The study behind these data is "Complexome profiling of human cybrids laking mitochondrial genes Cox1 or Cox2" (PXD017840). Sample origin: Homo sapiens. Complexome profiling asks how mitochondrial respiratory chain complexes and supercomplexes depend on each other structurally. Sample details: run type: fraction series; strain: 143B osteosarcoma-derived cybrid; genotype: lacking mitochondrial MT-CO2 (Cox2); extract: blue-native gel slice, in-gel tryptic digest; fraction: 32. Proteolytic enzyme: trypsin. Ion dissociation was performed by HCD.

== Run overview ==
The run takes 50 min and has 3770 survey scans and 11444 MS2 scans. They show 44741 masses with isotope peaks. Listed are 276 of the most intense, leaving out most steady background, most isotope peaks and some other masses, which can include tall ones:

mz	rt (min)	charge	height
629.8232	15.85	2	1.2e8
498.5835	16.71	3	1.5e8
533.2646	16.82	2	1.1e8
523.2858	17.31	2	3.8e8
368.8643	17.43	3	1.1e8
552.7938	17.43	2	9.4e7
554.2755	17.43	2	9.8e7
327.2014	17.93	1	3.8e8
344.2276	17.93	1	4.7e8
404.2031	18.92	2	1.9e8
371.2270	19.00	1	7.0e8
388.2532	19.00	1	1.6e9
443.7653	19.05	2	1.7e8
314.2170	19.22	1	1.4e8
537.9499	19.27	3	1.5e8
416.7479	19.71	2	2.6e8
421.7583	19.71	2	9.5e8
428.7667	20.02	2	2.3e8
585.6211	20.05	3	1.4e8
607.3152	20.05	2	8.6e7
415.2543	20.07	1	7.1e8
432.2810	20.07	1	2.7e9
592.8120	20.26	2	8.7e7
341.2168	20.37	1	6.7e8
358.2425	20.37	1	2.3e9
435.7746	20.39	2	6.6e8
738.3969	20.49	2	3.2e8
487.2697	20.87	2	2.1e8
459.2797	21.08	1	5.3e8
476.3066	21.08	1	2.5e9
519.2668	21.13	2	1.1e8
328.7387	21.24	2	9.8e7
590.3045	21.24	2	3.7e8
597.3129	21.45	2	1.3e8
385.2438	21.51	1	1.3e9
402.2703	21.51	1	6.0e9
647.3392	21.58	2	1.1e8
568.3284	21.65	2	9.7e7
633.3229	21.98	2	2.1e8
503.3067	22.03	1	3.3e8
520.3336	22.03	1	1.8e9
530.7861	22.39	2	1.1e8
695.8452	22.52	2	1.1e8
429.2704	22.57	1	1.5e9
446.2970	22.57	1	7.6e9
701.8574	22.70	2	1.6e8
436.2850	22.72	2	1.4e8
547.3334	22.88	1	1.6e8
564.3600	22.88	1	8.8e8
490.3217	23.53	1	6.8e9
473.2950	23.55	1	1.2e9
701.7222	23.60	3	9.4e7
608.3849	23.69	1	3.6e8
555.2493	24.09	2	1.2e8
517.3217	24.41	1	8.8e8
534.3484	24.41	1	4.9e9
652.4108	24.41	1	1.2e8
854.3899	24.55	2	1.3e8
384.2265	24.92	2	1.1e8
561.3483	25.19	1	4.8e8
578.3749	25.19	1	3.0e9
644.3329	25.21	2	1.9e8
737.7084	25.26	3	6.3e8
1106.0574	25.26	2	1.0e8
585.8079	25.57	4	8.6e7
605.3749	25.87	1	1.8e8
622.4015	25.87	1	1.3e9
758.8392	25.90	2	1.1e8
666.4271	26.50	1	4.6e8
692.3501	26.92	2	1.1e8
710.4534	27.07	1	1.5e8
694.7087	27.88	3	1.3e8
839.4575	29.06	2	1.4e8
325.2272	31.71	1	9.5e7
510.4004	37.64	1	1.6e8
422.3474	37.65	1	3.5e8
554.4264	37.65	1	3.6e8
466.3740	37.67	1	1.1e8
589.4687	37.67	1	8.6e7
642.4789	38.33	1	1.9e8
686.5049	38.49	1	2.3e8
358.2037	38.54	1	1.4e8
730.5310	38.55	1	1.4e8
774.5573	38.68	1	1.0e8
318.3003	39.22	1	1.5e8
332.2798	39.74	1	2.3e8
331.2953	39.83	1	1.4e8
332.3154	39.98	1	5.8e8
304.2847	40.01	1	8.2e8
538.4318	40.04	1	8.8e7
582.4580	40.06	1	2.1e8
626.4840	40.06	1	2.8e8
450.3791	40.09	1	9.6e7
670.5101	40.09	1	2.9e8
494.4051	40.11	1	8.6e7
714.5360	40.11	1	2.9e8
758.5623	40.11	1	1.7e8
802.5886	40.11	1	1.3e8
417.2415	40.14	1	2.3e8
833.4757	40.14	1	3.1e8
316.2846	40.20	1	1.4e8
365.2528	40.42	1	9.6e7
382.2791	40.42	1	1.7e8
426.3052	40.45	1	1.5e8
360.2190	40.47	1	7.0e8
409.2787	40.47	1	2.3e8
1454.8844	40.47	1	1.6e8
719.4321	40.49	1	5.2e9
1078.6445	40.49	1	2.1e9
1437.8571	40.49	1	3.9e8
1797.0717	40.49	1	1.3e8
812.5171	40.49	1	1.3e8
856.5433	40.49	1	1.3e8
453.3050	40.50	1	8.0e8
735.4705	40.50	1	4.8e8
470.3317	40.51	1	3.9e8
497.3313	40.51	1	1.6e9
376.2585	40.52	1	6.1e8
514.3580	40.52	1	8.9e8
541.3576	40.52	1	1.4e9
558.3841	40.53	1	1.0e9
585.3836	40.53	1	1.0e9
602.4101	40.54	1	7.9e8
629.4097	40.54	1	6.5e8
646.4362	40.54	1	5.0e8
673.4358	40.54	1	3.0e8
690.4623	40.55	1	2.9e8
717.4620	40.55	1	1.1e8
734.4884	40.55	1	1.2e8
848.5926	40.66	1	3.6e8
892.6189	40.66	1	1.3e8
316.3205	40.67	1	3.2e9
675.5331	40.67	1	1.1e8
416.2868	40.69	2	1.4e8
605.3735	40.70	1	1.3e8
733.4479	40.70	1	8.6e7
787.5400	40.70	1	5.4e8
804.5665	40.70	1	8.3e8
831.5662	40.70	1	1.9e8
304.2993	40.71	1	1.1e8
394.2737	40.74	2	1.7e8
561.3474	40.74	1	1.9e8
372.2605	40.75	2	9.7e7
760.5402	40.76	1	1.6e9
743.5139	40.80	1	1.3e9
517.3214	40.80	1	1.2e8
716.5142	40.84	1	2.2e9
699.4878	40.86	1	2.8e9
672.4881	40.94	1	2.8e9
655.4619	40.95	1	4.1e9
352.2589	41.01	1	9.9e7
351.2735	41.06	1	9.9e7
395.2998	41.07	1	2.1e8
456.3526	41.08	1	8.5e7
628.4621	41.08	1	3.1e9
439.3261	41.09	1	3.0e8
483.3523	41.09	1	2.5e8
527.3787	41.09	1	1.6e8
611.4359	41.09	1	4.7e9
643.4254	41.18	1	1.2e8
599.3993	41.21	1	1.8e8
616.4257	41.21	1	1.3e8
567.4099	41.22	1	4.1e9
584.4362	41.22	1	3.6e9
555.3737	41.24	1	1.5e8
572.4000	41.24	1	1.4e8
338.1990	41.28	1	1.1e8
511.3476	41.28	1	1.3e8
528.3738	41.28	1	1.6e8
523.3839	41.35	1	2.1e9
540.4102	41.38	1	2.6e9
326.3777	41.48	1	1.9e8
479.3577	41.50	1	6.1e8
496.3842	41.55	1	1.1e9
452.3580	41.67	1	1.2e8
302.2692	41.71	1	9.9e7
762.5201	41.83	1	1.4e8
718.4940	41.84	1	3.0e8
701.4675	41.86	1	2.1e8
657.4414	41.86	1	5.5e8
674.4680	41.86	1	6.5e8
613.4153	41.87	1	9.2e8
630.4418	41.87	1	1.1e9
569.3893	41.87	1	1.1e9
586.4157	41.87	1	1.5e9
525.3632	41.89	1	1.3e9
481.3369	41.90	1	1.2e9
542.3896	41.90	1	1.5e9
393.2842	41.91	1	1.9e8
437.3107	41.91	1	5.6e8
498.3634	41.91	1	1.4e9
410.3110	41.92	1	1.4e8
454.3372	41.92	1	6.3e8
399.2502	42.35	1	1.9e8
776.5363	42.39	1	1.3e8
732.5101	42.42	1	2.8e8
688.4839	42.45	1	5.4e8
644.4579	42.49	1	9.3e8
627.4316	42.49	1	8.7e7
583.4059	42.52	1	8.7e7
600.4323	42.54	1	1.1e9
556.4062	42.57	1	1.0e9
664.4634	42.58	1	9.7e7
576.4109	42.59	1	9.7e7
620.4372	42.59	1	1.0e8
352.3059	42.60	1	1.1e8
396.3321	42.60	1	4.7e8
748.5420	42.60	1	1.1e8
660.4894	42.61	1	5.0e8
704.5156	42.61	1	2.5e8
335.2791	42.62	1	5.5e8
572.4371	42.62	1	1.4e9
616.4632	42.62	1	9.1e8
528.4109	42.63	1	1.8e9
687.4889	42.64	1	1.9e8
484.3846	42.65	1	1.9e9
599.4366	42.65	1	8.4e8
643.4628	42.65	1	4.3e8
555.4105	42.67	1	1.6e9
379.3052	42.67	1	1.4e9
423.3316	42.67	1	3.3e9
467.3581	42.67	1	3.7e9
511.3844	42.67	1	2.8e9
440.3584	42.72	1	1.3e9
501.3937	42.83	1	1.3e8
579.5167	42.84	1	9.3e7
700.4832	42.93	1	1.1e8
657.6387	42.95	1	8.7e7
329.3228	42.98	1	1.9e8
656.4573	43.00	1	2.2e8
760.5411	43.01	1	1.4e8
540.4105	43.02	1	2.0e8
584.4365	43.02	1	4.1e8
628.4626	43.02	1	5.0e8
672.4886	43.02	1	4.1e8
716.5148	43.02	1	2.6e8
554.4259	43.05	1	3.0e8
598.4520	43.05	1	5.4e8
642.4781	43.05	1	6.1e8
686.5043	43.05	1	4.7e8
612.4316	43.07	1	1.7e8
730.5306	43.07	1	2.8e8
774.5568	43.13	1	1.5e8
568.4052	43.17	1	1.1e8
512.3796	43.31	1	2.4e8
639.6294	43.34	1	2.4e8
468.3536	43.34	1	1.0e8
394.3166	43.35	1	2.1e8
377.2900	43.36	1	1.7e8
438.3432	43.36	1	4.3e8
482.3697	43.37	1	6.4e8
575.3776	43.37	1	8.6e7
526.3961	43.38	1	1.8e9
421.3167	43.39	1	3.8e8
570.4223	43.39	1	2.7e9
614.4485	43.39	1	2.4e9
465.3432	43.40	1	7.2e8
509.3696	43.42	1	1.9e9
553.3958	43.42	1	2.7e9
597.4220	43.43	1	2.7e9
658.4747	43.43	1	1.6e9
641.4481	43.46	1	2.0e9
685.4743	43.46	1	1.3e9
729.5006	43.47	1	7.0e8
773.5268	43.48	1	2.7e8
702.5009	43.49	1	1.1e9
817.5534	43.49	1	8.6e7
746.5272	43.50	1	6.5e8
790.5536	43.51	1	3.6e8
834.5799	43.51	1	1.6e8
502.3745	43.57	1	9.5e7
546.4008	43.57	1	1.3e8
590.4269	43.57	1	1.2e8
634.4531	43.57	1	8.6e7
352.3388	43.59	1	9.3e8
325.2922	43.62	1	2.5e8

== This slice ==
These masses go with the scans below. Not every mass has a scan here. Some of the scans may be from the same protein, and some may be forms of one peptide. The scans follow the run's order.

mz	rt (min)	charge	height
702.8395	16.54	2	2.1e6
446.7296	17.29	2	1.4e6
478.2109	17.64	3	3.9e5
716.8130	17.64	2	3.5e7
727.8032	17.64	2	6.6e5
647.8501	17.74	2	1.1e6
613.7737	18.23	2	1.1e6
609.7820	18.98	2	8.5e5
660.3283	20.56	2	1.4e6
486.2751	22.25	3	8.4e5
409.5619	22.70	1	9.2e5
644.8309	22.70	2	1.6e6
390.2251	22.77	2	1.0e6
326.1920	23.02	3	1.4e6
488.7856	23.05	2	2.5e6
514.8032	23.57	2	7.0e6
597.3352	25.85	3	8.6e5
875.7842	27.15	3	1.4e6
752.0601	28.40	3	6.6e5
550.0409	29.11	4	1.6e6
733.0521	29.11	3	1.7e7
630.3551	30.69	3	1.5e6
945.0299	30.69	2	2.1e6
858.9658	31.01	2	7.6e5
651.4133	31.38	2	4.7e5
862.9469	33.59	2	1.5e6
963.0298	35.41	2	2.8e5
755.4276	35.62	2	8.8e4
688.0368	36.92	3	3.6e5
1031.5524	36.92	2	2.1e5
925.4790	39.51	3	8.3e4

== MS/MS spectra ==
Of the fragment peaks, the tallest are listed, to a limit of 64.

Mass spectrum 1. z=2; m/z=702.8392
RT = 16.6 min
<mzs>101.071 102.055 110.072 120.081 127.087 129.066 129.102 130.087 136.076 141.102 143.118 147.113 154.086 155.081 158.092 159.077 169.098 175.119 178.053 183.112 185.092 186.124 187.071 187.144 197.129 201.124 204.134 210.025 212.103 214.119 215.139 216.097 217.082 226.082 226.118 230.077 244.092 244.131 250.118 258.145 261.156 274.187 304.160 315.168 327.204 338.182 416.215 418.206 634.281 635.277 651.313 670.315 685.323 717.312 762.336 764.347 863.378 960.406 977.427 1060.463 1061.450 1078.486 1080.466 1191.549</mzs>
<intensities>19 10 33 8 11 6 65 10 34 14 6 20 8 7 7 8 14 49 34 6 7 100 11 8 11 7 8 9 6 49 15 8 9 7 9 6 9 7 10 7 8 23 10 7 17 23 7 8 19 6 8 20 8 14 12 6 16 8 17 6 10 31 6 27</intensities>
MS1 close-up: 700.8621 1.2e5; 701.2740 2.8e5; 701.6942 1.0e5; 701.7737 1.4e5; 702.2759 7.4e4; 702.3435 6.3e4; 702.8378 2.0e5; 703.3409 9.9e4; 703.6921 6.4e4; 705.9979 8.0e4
Assignments: 101.071: immonium Q; 102.055: immonium E; 158.092: y1-NH3; 175.119: y1; 186.124: a2; 214.119: b2; 304.160: y2; 327.204: b3; 418.206: y3; 634.281: y5; 762.336: y6; 863.378: y7; 960.406: y8-NH3; 977.427: y8; 1060.463: y9-H2O; 1061.450: y9-NH3; 1078.486: y9; 1191.549: y10
Likeliest peptide: NVLTNTQSENER
Estimated confidence: confident

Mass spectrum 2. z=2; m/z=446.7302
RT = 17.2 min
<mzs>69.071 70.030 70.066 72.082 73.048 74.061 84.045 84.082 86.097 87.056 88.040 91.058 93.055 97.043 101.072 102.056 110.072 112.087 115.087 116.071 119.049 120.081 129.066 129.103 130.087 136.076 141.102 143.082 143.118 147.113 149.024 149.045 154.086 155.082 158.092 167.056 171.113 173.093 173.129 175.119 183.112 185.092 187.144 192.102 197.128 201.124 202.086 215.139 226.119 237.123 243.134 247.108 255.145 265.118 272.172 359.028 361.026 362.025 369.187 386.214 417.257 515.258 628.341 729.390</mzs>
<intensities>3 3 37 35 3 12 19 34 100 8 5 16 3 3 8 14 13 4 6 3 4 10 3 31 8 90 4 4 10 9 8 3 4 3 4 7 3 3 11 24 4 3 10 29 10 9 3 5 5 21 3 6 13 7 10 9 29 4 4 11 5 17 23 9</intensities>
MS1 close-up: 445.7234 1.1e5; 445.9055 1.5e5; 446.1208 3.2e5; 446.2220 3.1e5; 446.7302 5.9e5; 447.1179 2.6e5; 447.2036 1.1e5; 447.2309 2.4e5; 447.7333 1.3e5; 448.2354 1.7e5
Assignments: 70.066: immonium P; 74.061: immonium T; 84.045: immonium E-H2O; 86.097: immonium L/I; 87.056: immonium N; 102.056: immonium E; 112.087: immonium R-NH3; 136.076: immonium Y; 158.092: y1-NH3; 175.119: y1; 187.144: internal-TI-CO; 197.128: internal-TI-H2O; 215.139: internal-TI; 237.123: a2; 243.134: internal-IE; 247.108: b2-H2O; 255.145: y2-NH3; 265.118: b2; 272.172: y2; 369.187: y3-NH3; 386.214: y3; 515.258: y4; 628.341: y5; 729.390: y6
Likeliest peptide: YTIENPR
Estimated confidence: confident

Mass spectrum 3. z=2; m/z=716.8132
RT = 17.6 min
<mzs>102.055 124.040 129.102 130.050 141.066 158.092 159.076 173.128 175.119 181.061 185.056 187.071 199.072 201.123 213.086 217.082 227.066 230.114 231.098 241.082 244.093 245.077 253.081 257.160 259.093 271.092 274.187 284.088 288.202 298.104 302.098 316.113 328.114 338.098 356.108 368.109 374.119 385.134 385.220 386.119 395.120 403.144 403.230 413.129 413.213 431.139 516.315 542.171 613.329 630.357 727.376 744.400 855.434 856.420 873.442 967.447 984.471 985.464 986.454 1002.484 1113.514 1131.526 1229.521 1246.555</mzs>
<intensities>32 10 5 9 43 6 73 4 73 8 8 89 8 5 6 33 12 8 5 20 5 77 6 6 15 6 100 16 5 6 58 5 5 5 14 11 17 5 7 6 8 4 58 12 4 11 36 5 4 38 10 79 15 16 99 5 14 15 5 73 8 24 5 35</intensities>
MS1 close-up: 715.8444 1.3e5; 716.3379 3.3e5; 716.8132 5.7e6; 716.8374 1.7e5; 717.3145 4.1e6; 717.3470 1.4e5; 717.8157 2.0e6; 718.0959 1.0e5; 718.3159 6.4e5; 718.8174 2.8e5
Assignments: 102.055: immonium E; 158.092: y1-NH3; 159.076: a2; 175.119: y1; 187.071: b2; 217.082: internal-ED-CO; 227.066: internal-ED-H2O; 231.098: internal-EE-CO; 241.082: internal-EE-H2O; 244.093: internal-EN; 245.077: internal-ED; 257.160: y2-NH3; 259.093: internal-EE; 274.187: y2; 284.088: b3-H2O; 302.098: b3; 356.108: internal-EDE-H2O; 374.119: internal-EDE; 385.220: y3-H2O; 403.144: a4; 403.230: y3; 413.129: b4-H2O; 431.139: b4; 516.315: y4; 542.171: b5-H2O; 613.329: y5-NH3; 630.357: y5; 727.376: y6-NH3; 744.400: y6; 855.434: y7-H2O; 856.420: y7-NH3; 873.442: y7; 984.471: y8-H2O; 985.464: y8-NH3; 1002.484: y8; 1113.514: y9-H2O; 1131.526: y9; 1229.521: y10-NH3; 1246.555: y10
Likeliest peptide: GEDEEENNLEVR
Estimated confidence: confident

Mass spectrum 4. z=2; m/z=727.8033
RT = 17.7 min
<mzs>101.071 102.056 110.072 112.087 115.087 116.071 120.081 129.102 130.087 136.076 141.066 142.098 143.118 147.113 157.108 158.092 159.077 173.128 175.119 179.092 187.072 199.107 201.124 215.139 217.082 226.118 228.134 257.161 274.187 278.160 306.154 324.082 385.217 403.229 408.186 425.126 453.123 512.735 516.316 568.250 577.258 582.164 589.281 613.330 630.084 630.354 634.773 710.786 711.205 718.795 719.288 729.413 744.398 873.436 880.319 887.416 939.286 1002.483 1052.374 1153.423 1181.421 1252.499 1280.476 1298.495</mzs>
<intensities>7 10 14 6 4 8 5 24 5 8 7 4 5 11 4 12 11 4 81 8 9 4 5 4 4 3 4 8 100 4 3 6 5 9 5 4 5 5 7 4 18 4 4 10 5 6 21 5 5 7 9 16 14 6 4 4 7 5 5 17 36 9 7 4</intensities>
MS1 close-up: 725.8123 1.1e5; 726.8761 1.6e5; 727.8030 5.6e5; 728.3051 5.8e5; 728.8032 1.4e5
Compared with scan 3, the neutral mass is about 21.98 Da heavier. Recurring here: that scan's y1, y2, y3, y4, y5, y6, y7 and y8. Moved by the same mass: that scan's b3 to 324.082, b4 to 453.123.
Assignments: 102.056: immonium E; 112.087: immonium R-NH3; 157.108: y1-H2O; 158.092: y1-NH3; 159.077: a2; 175.119: y1; 187.072: b2; 228.134: internal-NL; 257.161: y2-NH3; 274.187: y2; 324.082: b3; 385.217: y3-H2O; 403.229: y3; 425.126: a4; 453.123: b4; 516.316: y4; 582.164: b5; 613.330: y5-NH3; 630.354: y5; 634.773: y10++; 711.205: b6; 718.795: p-H2O++; 719.288: p-NH3++; 744.398: y6; 873.436: y7; 939.286: b8; 1002.483: y8; 1052.374: b9; 1153.423: a10; 1181.421: b10; 1252.499: a11; 1280.476: b11
Likeliest peptide: GEDEEENNLEVR + a sodium ion in place of a proton (+21.982 Da) (site open)
Estimated confidence: probable

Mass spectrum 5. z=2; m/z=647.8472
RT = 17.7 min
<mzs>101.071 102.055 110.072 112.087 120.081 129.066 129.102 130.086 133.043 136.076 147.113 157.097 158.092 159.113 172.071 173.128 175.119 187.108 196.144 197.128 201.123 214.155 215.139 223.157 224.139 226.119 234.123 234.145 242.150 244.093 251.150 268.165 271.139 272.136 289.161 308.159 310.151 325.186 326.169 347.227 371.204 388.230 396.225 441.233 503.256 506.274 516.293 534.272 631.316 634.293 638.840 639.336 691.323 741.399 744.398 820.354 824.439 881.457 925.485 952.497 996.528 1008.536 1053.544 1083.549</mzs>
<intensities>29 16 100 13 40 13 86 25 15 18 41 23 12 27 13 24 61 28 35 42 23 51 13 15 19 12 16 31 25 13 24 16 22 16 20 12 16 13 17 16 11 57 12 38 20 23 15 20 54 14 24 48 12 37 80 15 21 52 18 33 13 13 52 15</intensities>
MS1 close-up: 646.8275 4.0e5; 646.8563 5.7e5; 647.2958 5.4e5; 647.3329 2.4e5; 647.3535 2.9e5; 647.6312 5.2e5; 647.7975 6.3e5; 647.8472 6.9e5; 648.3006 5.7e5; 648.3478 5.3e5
Assignments: 101.071: a1; 110.072: immonium H; 112.087: immonium R-NH3; 158.092: y1-NH3; 175.119: y1; 197.128: internal-LT-H2O; 214.155: a2; 215.139: internal-LT; 223.157: internal-HL-CO; 224.139: b2-H2O; 242.150: b2; 244.093: internal-QD; 251.150: internal-HL; 272.136: y2-NH3; 289.161: y2; 310.151: internal-TAH; 325.186: b3-H2O; 326.169: b3-NH3; 371.204: y3-NH3; 388.230: y3; 396.225: b4-H2O; 441.233: y7++; 503.256: y4; 631.316: y5; 638.840: p-H2O++; 639.336: p-NH3++; 744.398: y6; 881.457: y7; 952.497: y8; 1053.544: y9
Likeliest peptide: QLTAHLQDVNR
Estimated confidence: confident

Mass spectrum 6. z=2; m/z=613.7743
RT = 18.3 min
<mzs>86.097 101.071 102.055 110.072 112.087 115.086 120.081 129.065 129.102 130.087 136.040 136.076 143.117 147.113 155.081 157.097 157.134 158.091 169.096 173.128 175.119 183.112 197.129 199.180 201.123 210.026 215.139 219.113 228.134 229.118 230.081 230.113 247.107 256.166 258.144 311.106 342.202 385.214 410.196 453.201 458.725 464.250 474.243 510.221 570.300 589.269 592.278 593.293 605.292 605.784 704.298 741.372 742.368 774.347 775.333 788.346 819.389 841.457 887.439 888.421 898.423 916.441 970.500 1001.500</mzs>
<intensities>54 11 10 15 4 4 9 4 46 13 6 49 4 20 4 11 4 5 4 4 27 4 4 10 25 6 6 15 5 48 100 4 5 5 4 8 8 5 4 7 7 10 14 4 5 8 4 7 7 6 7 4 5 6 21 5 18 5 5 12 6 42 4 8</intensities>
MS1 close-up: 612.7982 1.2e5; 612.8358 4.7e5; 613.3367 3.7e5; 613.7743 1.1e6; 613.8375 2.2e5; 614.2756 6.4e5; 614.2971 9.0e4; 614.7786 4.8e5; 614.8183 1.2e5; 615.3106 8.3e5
Assignments: 102.055: immonium E; 129.102: y1-H2O; 130.087: y1-NH3; 136.076: immonium Y; 147.113: y1; 247.107: b2-CH4SO; 311.106: b2; 410.196: y7++; 453.201: internal-PPEE; 458.725: y8++; 464.250: y4; 510.221: internal-PPEEG; 593.293: y5; 819.389: y7; 898.423: y8-H2O; 916.441: y8
Likeliest peptide: YM[+15.9949]PPEEGPYK
Estimated confidence: confident

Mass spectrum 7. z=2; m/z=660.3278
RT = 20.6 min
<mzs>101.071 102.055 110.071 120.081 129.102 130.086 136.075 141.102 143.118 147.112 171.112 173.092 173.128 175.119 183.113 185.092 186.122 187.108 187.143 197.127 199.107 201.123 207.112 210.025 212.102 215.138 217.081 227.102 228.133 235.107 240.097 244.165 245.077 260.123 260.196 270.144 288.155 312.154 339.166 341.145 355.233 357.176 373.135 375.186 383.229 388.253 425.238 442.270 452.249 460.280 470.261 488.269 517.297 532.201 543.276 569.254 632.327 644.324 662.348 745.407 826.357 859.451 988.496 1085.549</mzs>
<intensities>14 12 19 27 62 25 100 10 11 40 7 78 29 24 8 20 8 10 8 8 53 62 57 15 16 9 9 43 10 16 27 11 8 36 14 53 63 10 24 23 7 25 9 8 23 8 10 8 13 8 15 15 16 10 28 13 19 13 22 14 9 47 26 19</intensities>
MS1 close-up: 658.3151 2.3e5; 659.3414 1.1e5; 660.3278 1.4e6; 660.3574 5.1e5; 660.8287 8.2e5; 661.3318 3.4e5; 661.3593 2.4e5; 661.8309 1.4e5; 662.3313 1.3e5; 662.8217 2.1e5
Assignments: 101.071: immonium Q; 102.055: immonium E; 129.102: y1-H2O; 130.086: y1-NH3; 136.075: immonium Y; 147.112: y1; 207.112: a2; 235.107: b2; 260.196: y2; 339.166: internal-ENL-H2O; 341.145: internal-PEN; 357.176: internal-ENL; 373.135: internal-DEQ; 388.253: y3; 517.297: y4; 543.276: y9++; 569.254: internal-PENLD; 632.327: y5; 745.407: y6; 859.451: y7; 988.496: y8; 1085.549: y9
Likeliest peptide: YAPENLDEQIK
Estimated confidence: confident

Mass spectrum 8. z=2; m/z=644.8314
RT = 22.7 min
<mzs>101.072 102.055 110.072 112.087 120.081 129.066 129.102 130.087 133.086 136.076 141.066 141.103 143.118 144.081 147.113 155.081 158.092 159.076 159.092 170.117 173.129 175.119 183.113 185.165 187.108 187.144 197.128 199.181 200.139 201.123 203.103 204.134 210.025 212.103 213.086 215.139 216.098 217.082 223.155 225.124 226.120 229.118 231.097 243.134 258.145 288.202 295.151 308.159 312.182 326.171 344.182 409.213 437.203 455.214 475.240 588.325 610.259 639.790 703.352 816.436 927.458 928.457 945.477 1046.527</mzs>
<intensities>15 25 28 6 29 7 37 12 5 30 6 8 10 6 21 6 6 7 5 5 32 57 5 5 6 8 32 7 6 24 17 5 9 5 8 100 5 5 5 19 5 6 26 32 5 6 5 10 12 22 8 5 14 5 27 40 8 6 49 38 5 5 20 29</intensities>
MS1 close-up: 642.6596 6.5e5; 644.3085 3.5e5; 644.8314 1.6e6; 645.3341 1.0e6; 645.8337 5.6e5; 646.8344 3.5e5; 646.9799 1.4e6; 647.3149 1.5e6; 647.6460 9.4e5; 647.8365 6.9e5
Assignments: 102.055: a1; 110.072: immonium H; 112.087: immonium R-NH3; 136.076: immonium Y; 158.092: y1-NH3; 175.119: y1; 201.123: internal-LD-CO; 203.103: internal-TE-CO; 213.086: internal-TE-H2O; 215.139: a2; 225.124: b2-H2O; 229.118: internal-LD; 231.097: internal-TE; 243.134: b2; 295.151: y2-NH3; 326.171: b3-H2O; 344.182: b3; 455.214: b4-H2O; 475.240: y3; 588.325: y4; 703.352: y5; 816.436: y6; 928.457: y7-NH3; 945.477: y7; 1046.527: y8
Likeliest peptide: ELTELDIYHR
Estimated confidence: confident

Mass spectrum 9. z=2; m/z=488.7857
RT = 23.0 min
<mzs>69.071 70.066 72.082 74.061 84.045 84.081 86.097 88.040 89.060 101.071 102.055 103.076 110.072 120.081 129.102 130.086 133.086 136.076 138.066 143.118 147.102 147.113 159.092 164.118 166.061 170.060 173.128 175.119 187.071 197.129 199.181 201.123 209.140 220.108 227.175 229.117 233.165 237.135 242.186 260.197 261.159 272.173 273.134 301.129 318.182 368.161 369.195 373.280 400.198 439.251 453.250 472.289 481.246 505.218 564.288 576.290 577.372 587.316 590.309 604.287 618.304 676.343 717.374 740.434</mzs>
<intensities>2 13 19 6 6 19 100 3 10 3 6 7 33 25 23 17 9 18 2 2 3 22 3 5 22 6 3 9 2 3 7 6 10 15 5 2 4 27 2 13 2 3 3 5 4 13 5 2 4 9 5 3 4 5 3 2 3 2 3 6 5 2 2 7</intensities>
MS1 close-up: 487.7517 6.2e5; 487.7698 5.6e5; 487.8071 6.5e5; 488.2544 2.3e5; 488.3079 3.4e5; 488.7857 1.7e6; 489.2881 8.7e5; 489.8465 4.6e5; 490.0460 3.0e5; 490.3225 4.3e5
Assignments: 72.082: immonium V; 84.081: immonium K-NH3; 86.097: immonium L/I; 110.072: immonium H; 120.081: immonium F; 129.102: y1-H2O; 130.086: y1-NH3; 136.076: immonium Y; 147.113: y1; 199.181: internal-IL-CO; 209.140: a2; 220.108: b4-H2O++; 227.175: internal-IL; 229.117: b4++; 233.165: internal-FI-CO; 237.135: b2; 242.186: y2-H2O; 260.197: y2; 261.159: internal-FI; 273.134: internal-HY-CO; 301.129: internal-HY; 318.182: internal-GFI; 368.161: internal-YGF; 373.280: y3; 400.198: b3; 439.251: y7++; 481.246: internal-YGFI; 505.218: internal-HYGF; 576.290: a5; 577.372: y5; 604.287: b5; 717.374: b6; 740.434: y6
Likeliest peptide: VHYGFILK
Estimated confidence: confident

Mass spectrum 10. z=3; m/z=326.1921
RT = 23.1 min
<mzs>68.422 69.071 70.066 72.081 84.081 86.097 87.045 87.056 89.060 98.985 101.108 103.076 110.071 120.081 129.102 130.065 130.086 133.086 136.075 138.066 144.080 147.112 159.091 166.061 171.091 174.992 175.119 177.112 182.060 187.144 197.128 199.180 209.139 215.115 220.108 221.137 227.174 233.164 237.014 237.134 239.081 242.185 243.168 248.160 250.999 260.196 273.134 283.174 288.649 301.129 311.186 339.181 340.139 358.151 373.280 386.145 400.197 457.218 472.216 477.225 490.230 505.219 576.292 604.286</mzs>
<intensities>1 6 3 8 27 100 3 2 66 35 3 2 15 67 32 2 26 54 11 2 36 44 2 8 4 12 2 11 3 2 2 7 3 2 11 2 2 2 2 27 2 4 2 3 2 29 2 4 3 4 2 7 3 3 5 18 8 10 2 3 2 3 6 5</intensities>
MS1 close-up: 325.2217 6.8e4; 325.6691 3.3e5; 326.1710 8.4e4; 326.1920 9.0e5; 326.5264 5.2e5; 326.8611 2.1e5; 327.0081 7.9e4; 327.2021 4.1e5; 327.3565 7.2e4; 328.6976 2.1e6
Same neutral mass as scan 9, in a different charge state and at about the same time. Shared peaks include scan 9's b2, b3, b5, y1, y2 and y3.
Assignments: 72.081: immonium V; 84.081: immonium K-NH3; 86.097: immonium L/I; 101.108: immonium K; 110.071: immonium H; 120.081: immonium F; 129.102: y1-H2O; 130.086: y1-NH3; 136.075: immonium Y; 147.112: y1; 187.144: y3++; 199.180: internal-IL-CO; 209.139: a2; 220.108: b4-H2O++; 227.174: internal-IL; 237.134: b2; 242.185: y2-H2O; 243.168: y2-NH3; 260.196: y2; 273.134: internal-HY-CO; 301.129: internal-HY; 358.151: internal-HYG; 373.280: y3; 400.197: b3; 457.218: b4; 505.219: internal-HYGF; 576.292: a5; 604.286: b5
Likeliest peptide: VHYGFILK
Estimated confidence: confident

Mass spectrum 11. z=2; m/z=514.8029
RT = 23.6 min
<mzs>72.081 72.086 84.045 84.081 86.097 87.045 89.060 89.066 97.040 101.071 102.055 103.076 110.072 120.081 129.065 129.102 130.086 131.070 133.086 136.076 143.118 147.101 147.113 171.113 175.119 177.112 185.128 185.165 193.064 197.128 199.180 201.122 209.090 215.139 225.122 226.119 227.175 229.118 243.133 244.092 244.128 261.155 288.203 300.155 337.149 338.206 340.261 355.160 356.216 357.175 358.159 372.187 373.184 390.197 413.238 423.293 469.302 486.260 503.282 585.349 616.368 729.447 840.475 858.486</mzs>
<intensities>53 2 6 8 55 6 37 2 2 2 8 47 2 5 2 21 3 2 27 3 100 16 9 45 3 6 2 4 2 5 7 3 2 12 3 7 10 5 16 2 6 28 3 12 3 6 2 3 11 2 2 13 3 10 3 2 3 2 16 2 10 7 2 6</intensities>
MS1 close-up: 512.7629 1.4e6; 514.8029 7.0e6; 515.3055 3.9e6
Assignments: 84.045: immonium E-H2O; 84.081: immonium K-NH3; 86.097: immonium L/I; 102.055: immonium E; 129.102: y1-H2O; 130.086: y1-NH3; 147.113: y1; 244.128: y2-NH3; 261.155: y2; 300.155: b3; 338.206: internal-LLE-H2O; 340.261: internal-LLL; 356.216: internal-LLE; 357.175: internal-LEN; 372.187: y3-H2O; 390.197: y3; 413.238: b4; 469.302: internal-LLLE; 503.282: y4; 616.368: y5; 729.447: y6
Likeliest peptide: ADLLLLENK
Estimated confidence: confident

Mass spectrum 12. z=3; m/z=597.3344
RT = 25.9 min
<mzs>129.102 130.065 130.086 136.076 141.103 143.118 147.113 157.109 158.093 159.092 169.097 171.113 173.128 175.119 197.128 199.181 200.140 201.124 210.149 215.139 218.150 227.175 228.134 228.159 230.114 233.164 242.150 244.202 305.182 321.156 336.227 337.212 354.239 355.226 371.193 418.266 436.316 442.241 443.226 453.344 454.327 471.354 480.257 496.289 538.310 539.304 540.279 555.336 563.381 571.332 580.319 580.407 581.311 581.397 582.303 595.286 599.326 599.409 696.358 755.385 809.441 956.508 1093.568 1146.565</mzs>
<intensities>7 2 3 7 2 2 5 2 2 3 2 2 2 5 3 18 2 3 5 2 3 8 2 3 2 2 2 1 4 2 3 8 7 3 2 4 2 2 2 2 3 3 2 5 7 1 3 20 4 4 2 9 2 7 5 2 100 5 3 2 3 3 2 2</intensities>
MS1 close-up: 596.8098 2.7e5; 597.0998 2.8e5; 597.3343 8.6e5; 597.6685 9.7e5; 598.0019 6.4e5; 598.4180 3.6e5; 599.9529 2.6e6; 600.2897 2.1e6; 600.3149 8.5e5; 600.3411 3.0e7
Assignments: 129.102: y1-H2O; 130.086: y1-NH3; 136.076: immonium Y; 147.113: y1; 199.181: a2; 200.140: y2-H2O; 201.124: y2-NH3; 218.150: y2; 227.175: b2; 305.182: y3; 418.266: y4; 539.304: b9-NH3++; 696.358: y6; 809.441: y7; 956.508: y8; 1093.568: y9
Likeliest peptide: IIITQQHFIYDISAK
Estimated confidence: confident

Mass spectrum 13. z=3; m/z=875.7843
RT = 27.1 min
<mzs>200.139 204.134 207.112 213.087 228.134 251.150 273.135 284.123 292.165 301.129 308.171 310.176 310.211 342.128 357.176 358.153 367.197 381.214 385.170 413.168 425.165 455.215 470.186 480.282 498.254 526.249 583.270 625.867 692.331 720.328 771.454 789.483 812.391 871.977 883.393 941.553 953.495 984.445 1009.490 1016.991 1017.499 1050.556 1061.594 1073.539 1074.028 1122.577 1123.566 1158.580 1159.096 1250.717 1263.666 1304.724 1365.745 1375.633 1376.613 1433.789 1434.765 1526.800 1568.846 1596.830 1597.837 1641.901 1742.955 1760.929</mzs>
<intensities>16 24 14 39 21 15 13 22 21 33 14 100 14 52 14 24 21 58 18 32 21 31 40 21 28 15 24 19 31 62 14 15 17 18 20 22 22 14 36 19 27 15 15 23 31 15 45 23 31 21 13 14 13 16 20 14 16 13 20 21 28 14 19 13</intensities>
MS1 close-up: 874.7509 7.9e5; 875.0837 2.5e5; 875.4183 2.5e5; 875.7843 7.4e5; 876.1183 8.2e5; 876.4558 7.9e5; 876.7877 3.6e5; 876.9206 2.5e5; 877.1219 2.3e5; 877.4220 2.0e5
Assignments: 284.123: b3; 292.165: y2-H2O; 310.176: y2; 310.211: internal-PVI; 342.128: internal-PDE; 381.214: y3; 385.170: a4; 413.168: b4; 455.215: internal-PDEL; 480.282: y4; 498.254: a5; 526.249: b5; 625.867: y11++; 720.328: b6; 789.483: y7; 871.977: y15++; 883.393: b7; 953.495: y16++; 984.445: b8; 1016.991: b17++; 1017.499: b17++ M+1; 1050.556: y17++; 1073.539: b18++; 1158.580: b20++; 1250.717: y11; 1365.745: y12; 1375.633: b11; 1641.901: y14; 1742.955: y15
Likeliest peptide: APDELH[+57.0215]YTYLDTFGRPVIVAYK
Estimated confidence: likely
Close rivals: [+57.0215]-APDELHYTYLDTFGRPVIVAYK (unlikely)

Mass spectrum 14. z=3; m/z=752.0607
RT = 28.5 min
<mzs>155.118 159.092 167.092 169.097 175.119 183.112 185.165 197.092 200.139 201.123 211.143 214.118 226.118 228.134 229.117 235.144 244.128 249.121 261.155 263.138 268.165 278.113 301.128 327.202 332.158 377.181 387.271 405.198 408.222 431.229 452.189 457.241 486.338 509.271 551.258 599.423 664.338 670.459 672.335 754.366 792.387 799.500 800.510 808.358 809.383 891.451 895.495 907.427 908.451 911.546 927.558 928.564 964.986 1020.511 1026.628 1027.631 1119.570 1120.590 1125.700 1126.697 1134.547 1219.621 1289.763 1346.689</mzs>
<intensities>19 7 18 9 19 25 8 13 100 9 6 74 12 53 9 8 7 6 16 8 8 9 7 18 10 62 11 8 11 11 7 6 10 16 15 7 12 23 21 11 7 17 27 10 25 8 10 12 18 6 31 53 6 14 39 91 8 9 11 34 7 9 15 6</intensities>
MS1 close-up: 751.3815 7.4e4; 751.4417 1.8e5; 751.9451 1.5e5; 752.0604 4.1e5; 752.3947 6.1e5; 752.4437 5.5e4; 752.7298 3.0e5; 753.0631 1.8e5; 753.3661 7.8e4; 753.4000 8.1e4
Assignments: 200.139: a2; 228.134: b2; 244.128: y2-NH3; 261.155: y2; 327.202: b3; 405.198: y6++; 408.222: y3; 452.189: internal-EQH[+57.0215]; 509.271: y4; 551.258: internal-VEQH[+57.0215]; 672.335: y5; 809.383: y6; 891.451: b7; 908.451: y7; 1120.590: y9; 1134.547: b9; 1346.689: b11
Likeliest peptide: NLVEQH[+57.0215]IQDIVVHYTFNK
Estimated confidence: possible
Close rivals: NLVE[+57.0215]QHIQDIVVHYTFNK (unlikely); NLVEQHIQD[+57.0215]IVVHYTFNK (unlikely)

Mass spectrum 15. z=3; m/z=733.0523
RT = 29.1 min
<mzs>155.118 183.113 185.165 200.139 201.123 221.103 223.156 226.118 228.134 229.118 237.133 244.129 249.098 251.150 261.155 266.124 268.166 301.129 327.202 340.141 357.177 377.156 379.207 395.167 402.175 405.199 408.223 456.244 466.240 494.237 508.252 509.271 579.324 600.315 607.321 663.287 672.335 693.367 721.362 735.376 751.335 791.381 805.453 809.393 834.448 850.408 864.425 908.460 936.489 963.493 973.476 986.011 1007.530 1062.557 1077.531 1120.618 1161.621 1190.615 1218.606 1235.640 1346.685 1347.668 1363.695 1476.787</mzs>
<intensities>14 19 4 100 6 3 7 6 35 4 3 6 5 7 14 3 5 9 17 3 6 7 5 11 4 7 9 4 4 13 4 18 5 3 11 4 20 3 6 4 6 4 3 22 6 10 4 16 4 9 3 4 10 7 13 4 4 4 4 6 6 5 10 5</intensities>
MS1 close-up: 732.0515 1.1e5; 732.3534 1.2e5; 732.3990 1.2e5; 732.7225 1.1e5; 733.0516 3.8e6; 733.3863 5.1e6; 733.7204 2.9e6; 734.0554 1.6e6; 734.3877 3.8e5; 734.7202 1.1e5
Assignments: 200.139: a2; 201.123: internal-VE-CO; 223.156: internal-HI-CO; 228.134: b2; 229.118: internal-VE; 237.133: internal-VH; 244.129: y2-NH3; 251.150: internal-HI; 261.155: y2; 266.124: internal-QH; 301.129: internal-HY; 327.202: b3; 357.177: internal-VEQ; 377.156: internal-EQH-H2O; 379.207: internal-QHI; 395.167: internal-EQH; 402.175: internal-HYT; 405.199: y6++; 408.223: y3; 456.244: b4; 494.237: internal-VEQH; 508.252: internal-EQHI; 509.271: y4; 672.335: y5; 693.367: a6; 721.362: b6; 791.381: y6-H2O; 809.393: y6; 834.448: b7; 908.460: y7; 1007.530: y8; 1077.531: b9; 1120.618: y9; 1190.615: b10; 1218.606: y10-NH3; 1235.640: y10; 1363.695: y11; 1476.787: y12
Likeliest peptide: NLVEQHIQDIVVHYTFNK
Estimated confidence: confident

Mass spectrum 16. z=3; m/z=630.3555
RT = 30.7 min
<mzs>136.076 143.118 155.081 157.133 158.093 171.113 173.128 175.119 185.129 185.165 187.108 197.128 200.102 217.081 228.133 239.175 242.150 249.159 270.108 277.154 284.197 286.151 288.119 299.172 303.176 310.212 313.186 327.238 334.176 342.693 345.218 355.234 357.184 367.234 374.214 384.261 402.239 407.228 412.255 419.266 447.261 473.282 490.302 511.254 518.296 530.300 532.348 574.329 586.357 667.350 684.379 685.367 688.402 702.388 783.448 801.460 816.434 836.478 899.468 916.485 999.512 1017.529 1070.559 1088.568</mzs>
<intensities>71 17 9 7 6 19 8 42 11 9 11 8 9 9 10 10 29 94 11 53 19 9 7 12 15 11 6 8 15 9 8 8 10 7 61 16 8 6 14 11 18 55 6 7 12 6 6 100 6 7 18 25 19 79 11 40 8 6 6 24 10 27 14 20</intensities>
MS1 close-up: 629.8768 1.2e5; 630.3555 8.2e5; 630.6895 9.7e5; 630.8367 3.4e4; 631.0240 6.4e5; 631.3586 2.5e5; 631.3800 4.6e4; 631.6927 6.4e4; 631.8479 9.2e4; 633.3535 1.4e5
Assignments: 136.076: immonium Y; 143.118: internal-IG-CO; 157.133: internal-LA-CO; 158.093: y1-NH3; 171.113: internal-IG; 175.119: y1; 185.129: internal-LA; 200.102: internal-AQ; 217.081: internal-TD; 228.133: internal-VQ; 242.150: internal-GLA; 249.159: a2; 270.108: internal-ATD-H2O; 277.154: b2; 284.197: internal-IGL; 286.151: y2-NH3; 288.119: internal-ATD; 299.172: internal-VAQ; 303.176: y2; 313.186: internal-AGLA; 334.176: internal-YIG; 342.693: y6-H2O++; 355.234: internal-IGLA; 357.184: y3-NH3; 374.214: y3; 419.266: a4; 447.261: b4; 473.282: y4; 574.329: y5; 684.379: y6-H2O; 685.367: y6-NH3; 688.402: b7; 702.388: y6; 783.448: y7-H2O; 801.460: y7; 916.485: y8; 999.512: y9-H2O; 1017.529: y9; 1070.559: y10-H2O; 1088.568: y10
Likeliest peptide: LYIGLAGLATDVQTVAQR
Estimated confidence: confident

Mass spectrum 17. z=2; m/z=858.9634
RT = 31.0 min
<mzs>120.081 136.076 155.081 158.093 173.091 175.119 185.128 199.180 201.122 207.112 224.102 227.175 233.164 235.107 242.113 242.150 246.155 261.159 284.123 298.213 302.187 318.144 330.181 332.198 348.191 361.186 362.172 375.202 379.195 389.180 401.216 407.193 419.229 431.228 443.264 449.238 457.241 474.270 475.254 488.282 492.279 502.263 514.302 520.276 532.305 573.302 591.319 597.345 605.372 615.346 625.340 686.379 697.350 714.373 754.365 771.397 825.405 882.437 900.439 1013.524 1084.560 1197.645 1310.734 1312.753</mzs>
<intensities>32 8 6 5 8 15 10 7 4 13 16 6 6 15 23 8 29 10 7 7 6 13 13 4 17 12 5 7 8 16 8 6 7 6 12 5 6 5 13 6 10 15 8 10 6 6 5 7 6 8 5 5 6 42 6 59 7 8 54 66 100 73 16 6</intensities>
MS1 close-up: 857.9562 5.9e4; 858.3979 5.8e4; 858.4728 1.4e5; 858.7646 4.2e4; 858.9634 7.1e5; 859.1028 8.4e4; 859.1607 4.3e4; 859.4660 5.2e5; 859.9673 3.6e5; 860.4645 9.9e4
Assignments: 120.081: immonium F; 155.081: b2-H2O; 158.093: y1-NH3; 173.091: b2; 175.119: y1; 185.128: internal-LA; 199.180: internal-LL-CO; 207.112: internal-SF-CO; 227.175: internal-LL; 233.164: internal-FL-CO; 235.107: internal-SF; 242.113: b3-H2O; 246.155: y2; 261.159: internal-FL; 284.123: internal-E[+57.0215]P; 298.213: internal-LLA; 330.181: internal-SFL-H2O; 348.191: internal-SFL; 375.202: y3; 379.195: a4; 389.180: b4-H2O; 407.193: b4; 449.238: internal-TSFL; 488.282: y4; 492.279: a5; 502.263: b5-H2O; 520.276: b5; 615.346: b6-H2O; 686.379: b7-H2O; 697.350: y6-NH3; 714.373: y6; 882.437: y7-H2O; 900.439: y7; 1013.524: y8; 1084.560: y9; 1197.645: y10; 1310.734: y11
Likeliest peptide: ATSFLLALE[+57.0215]PELEAR
Estimated confidence: possible
Close rivals: ATSFLLALEPE[+57.0215]LEAR (unlikely)

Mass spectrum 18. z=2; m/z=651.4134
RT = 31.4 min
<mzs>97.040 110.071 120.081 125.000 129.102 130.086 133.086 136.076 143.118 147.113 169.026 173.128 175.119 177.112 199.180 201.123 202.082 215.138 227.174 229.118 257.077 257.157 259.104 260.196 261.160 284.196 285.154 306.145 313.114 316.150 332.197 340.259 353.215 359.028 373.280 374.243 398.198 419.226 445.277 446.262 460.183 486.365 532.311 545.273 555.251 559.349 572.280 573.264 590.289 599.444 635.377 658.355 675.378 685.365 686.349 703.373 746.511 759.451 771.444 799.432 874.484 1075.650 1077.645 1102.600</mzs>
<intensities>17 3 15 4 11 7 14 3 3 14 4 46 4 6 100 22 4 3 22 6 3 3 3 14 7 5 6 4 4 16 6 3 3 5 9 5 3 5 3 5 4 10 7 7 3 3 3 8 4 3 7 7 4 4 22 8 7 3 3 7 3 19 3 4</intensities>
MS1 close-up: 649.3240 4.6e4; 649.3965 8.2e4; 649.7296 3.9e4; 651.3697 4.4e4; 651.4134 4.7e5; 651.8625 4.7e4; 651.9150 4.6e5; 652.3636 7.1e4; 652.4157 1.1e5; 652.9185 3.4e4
Assignments: 120.081: immonium F; 129.102: y1-H2O; 130.086: y1-NH3; 147.113: y1; 199.180: a2; 202.082: internal-NS; 227.174: b2; 259.104: internal-GNS; 260.196: y2; 261.160: internal-FL; 284.196: b3; 285.154: internal-IGN; 306.145: internal-SAF; 332.197: internal-AFL; 340.259: internal-LLI; 373.280: y3; 374.243: internal-FLL; 419.226: internal-SAFL; 445.277: internal-AFLL; 486.365: y4; 599.444: y5; 675.378: a7; 685.365: b7-H2O; 686.349: b7-NH3; 703.373: b7; 746.511: y6; 799.432: b8-NH3; 1075.650: y10
Likeliest peptide: IIGNSAFLLILK
Estimated confidence: confident

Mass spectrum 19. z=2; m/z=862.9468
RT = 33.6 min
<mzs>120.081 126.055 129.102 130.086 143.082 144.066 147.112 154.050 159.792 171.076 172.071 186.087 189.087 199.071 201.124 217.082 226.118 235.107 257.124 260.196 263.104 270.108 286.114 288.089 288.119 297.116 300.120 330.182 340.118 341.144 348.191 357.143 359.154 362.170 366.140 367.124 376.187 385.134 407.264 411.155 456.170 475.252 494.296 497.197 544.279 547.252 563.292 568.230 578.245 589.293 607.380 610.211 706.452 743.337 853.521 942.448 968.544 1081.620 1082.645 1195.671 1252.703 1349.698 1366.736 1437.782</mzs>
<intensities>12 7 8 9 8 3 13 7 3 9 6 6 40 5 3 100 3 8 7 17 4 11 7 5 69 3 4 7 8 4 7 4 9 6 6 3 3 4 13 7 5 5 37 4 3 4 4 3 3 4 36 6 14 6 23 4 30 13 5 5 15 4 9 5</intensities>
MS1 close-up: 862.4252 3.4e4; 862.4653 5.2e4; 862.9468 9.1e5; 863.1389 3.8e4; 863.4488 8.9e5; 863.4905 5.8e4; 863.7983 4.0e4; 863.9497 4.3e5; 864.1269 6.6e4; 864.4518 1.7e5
Assignments: 120.081: immonium F; 129.102: y1-H2O; 130.086: y1-NH3; 143.082: internal-AA; 147.112: y1; 172.071: internal-NG; 186.087: internal-AN; 189.087: a2; 199.071: b2-H2O; 201.124: internal-LS; 217.082: b2; 235.107: internal-SF; 257.124: internal-AAN; 260.196: y2; 263.104: internal-DF; 270.108: b3-H2O; 286.114: internal-NGN; 288.119: b3; 330.182: internal-LSF-H2O; 341.144: b4-H2O; 348.191: internal-LSF; 359.154: b4; 362.170: internal-DFV; 376.187: internal-LDF; 407.264: y3; 456.170: b5-NH3; 475.252: internal-LDFV; 494.296: y4; 607.380: y5; 706.452: y6; 853.521: y7; 968.544: y8; 1081.620: y9; 1195.671: y10; 1252.703: y11; 1349.698: y12-NH3; 1366.736: y12; 1437.782: y13
Likeliest peptide: SEAANGNLDFVLSFLK
Estimated confidence: confident

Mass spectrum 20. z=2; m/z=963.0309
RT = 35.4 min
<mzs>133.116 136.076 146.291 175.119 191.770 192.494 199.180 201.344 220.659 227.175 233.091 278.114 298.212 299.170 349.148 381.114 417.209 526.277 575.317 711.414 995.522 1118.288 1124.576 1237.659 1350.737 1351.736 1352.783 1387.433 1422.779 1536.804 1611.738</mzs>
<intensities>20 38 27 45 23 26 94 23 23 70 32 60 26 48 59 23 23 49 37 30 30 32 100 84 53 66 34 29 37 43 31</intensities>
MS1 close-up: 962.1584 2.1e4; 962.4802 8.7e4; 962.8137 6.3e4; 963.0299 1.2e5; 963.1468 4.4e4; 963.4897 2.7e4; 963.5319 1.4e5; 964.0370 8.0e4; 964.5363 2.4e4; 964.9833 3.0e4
Assignments: 136.076: immonium Y; 175.119: y1; 199.180: a2; 227.175: b2; 278.114: internal-YN; 298.212: internal-ALI; 299.170: internal-NAL; 349.148: internal-YNA; 526.277: y4; 575.317: b5; 995.522: y8; 1124.576: y9; 1237.659: y10; 1350.737: y11; 1351.736: y11 M+1
Likeliest peptide: IIYNALIENELLGFFR
Estimated confidence: probable

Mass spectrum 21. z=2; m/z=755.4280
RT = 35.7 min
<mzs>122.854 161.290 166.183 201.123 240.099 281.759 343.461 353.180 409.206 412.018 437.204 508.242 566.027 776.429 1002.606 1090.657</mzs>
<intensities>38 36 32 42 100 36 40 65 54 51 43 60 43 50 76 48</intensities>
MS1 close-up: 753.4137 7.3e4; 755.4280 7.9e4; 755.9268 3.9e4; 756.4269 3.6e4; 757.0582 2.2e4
Assignments: 409.206: a4; 437.204: b4; 508.242: b5; 776.429: y7; 1002.606: y9
Likeliest peptide: [-17.0265]-QPDIALLGFLGVQR
Estimated confidence: possible

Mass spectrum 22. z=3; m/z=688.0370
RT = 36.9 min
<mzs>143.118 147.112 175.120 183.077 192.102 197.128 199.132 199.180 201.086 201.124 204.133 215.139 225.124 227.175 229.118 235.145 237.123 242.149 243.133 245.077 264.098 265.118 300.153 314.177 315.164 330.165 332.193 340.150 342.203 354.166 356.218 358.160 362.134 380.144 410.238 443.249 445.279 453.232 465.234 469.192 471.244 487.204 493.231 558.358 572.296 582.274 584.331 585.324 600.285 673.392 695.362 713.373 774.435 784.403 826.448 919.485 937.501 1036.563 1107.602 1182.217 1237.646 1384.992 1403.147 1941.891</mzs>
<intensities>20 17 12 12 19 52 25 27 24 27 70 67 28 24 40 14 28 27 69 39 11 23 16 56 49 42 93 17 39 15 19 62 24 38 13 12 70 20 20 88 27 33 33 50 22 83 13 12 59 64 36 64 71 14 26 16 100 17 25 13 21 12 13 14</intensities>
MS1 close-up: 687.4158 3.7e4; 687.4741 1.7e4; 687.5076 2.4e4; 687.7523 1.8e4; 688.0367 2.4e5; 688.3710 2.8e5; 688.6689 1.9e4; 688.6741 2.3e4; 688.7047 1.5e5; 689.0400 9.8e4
Assignments: 147.112: y1; 183.077: internal-EA-H2O; 199.180: internal-LI-CO; 201.086: internal-EA; 201.124: internal-DL-CO; 204.133: y2; 215.139: a2; 225.124: b2-H2O; 227.175: internal-LI; 229.118: internal-DL; 237.123: internal-YT-CO; 242.149: internal-IQ; 243.133: b2; 245.077: internal-ED; 265.118: internal-YT; 300.153: internal-EAV; 315.164: y3-NH3; 330.165: internal-TDI; 332.193: y3; 340.150: internal-LED-H2O; 342.203: internal-DLI; 354.166: b3-H2O; 356.218: internal-IIE; 358.160: internal-LED; 362.134: internal-YTD-H2O; 380.144: internal-YTD; 443.249: internal-TDII; 445.279: y4; 469.192: b4-H2O; 471.244: internal-LEDL; 487.204: b4; 493.231: internal-YTDI; 558.358: y5; 582.274: b5-H2O; 600.285: b5; 673.392: y6; 695.362: b6-H2O; 713.373: b6; 774.435: y7; 826.448: b7; 919.485: y8-H2O; 937.501: y8; 1036.563: y9; 1107.602: y10
Likeliest peptide: ELEDLIIEAVYTDIIQGK
Estimated confidence: confident

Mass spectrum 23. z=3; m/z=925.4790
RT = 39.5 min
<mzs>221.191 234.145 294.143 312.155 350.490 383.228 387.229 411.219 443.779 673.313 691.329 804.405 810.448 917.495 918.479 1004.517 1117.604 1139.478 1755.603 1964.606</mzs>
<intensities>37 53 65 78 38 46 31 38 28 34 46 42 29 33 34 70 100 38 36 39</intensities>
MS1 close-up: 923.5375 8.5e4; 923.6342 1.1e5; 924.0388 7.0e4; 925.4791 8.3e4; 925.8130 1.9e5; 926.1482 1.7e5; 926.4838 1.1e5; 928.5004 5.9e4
Assignments: 234.145: y2; 294.143: b3-H2O; 312.155: b3; 383.228: a4; 411.219: b4; 673.313: y6-H2O; 691.329: y6; 804.405: y7; 917.495: y8; 1004.517: y9; 1117.604: y10
Likeliest peptide: [-17.0265]-QTVVSDTELSIVESSVISLLQEAESK
Estimated confidence: probable

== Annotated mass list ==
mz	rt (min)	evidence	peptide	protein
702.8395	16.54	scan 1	NVLTNTQSENER	BICD2
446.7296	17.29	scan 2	YTIENPR	SND1
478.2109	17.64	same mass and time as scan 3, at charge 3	GEDEEENNLEVR	RPN1
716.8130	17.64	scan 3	GEDEEENNLEVR	RPN1
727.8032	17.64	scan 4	GEDEEENNLEVR + a sodium ion in place of a proton (+21.982 Da) (site open)	RPN1
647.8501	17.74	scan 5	QLTAHLQDVNR	DCTN1
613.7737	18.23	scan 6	YM[+15.9949]PPEEGPYK	FLNC
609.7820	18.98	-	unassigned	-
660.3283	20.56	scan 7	YAPENLDEQIK	ACAD9
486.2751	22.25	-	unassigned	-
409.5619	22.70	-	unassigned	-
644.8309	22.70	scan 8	ELTELDIYHR	ATG9A
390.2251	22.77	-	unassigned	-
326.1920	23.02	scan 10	VHYGFILK	ASPH
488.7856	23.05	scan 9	VHYGFILK	ASPH
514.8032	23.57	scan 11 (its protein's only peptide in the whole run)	ADLLLLENK	CCDC175 (rests on one peptide)
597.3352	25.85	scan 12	IIITQQHFIYDISAK	TRHDE
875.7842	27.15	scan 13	APDELH[+57.0215]YTYLDTFGRPVIVAYK (site uncertain)	RPN1
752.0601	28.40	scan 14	NLVEQH[+57.0215]IQDIVVHYTFNK (only a guess)	RPN1, if the peptide is right
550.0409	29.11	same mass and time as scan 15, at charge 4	NLVEQHIQDIVVHYTFNK	RPN1
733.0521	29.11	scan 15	NLVEQHIQDIVVHYTFNK	RPN1
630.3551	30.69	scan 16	LYIGLAGLATDVQTVAQR	PSMB3
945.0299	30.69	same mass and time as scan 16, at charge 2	LYIGLAGLATDVQTVAQR	PSMB3
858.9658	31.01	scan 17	ATSFLLALE[+57.0215]PELEAR (only a guess)	RPN1, if the peptide is right
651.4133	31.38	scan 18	IIGNSAFLLILK	MAN2A1
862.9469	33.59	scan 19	SEAANGNLDFVLSFLK	LRPPRC
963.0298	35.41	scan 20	IIYNALIENELLGFFR	TRHDE
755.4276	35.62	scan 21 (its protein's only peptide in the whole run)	[-17.0265]-QPDIALLGFLGVQR (uncertain)	ALS2, if the peptide is right (rests on one peptide)
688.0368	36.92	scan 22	ELEDLIIEAVYTDIIQGK	COPS7B
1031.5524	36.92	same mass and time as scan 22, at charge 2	ELEDLIIEAVYTDIIQGK	COPS7B
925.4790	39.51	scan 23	[-17.0265]-QTVVSDTELSIVESSVISLLQEAESK	WDR11

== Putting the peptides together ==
- Scans 3, 4, 13 and 15: 3 peptides of Dolichyl-diphosphooligosaccharide--protein glycosyltransferase subunit 1 (RPN1, P04843). These scans cover residues 90-101, 392-413 and 415-432 of its 607 residues. Scans 14 and 17 may belong here too.
- Scans 12 and 20: 2 peptides of Thyrotropin-releasing hormone-degrading ectoenzyme (TRHDE, Q9UKU6). These scans cover residues 280-295 and 657-671 of its 1069 residues.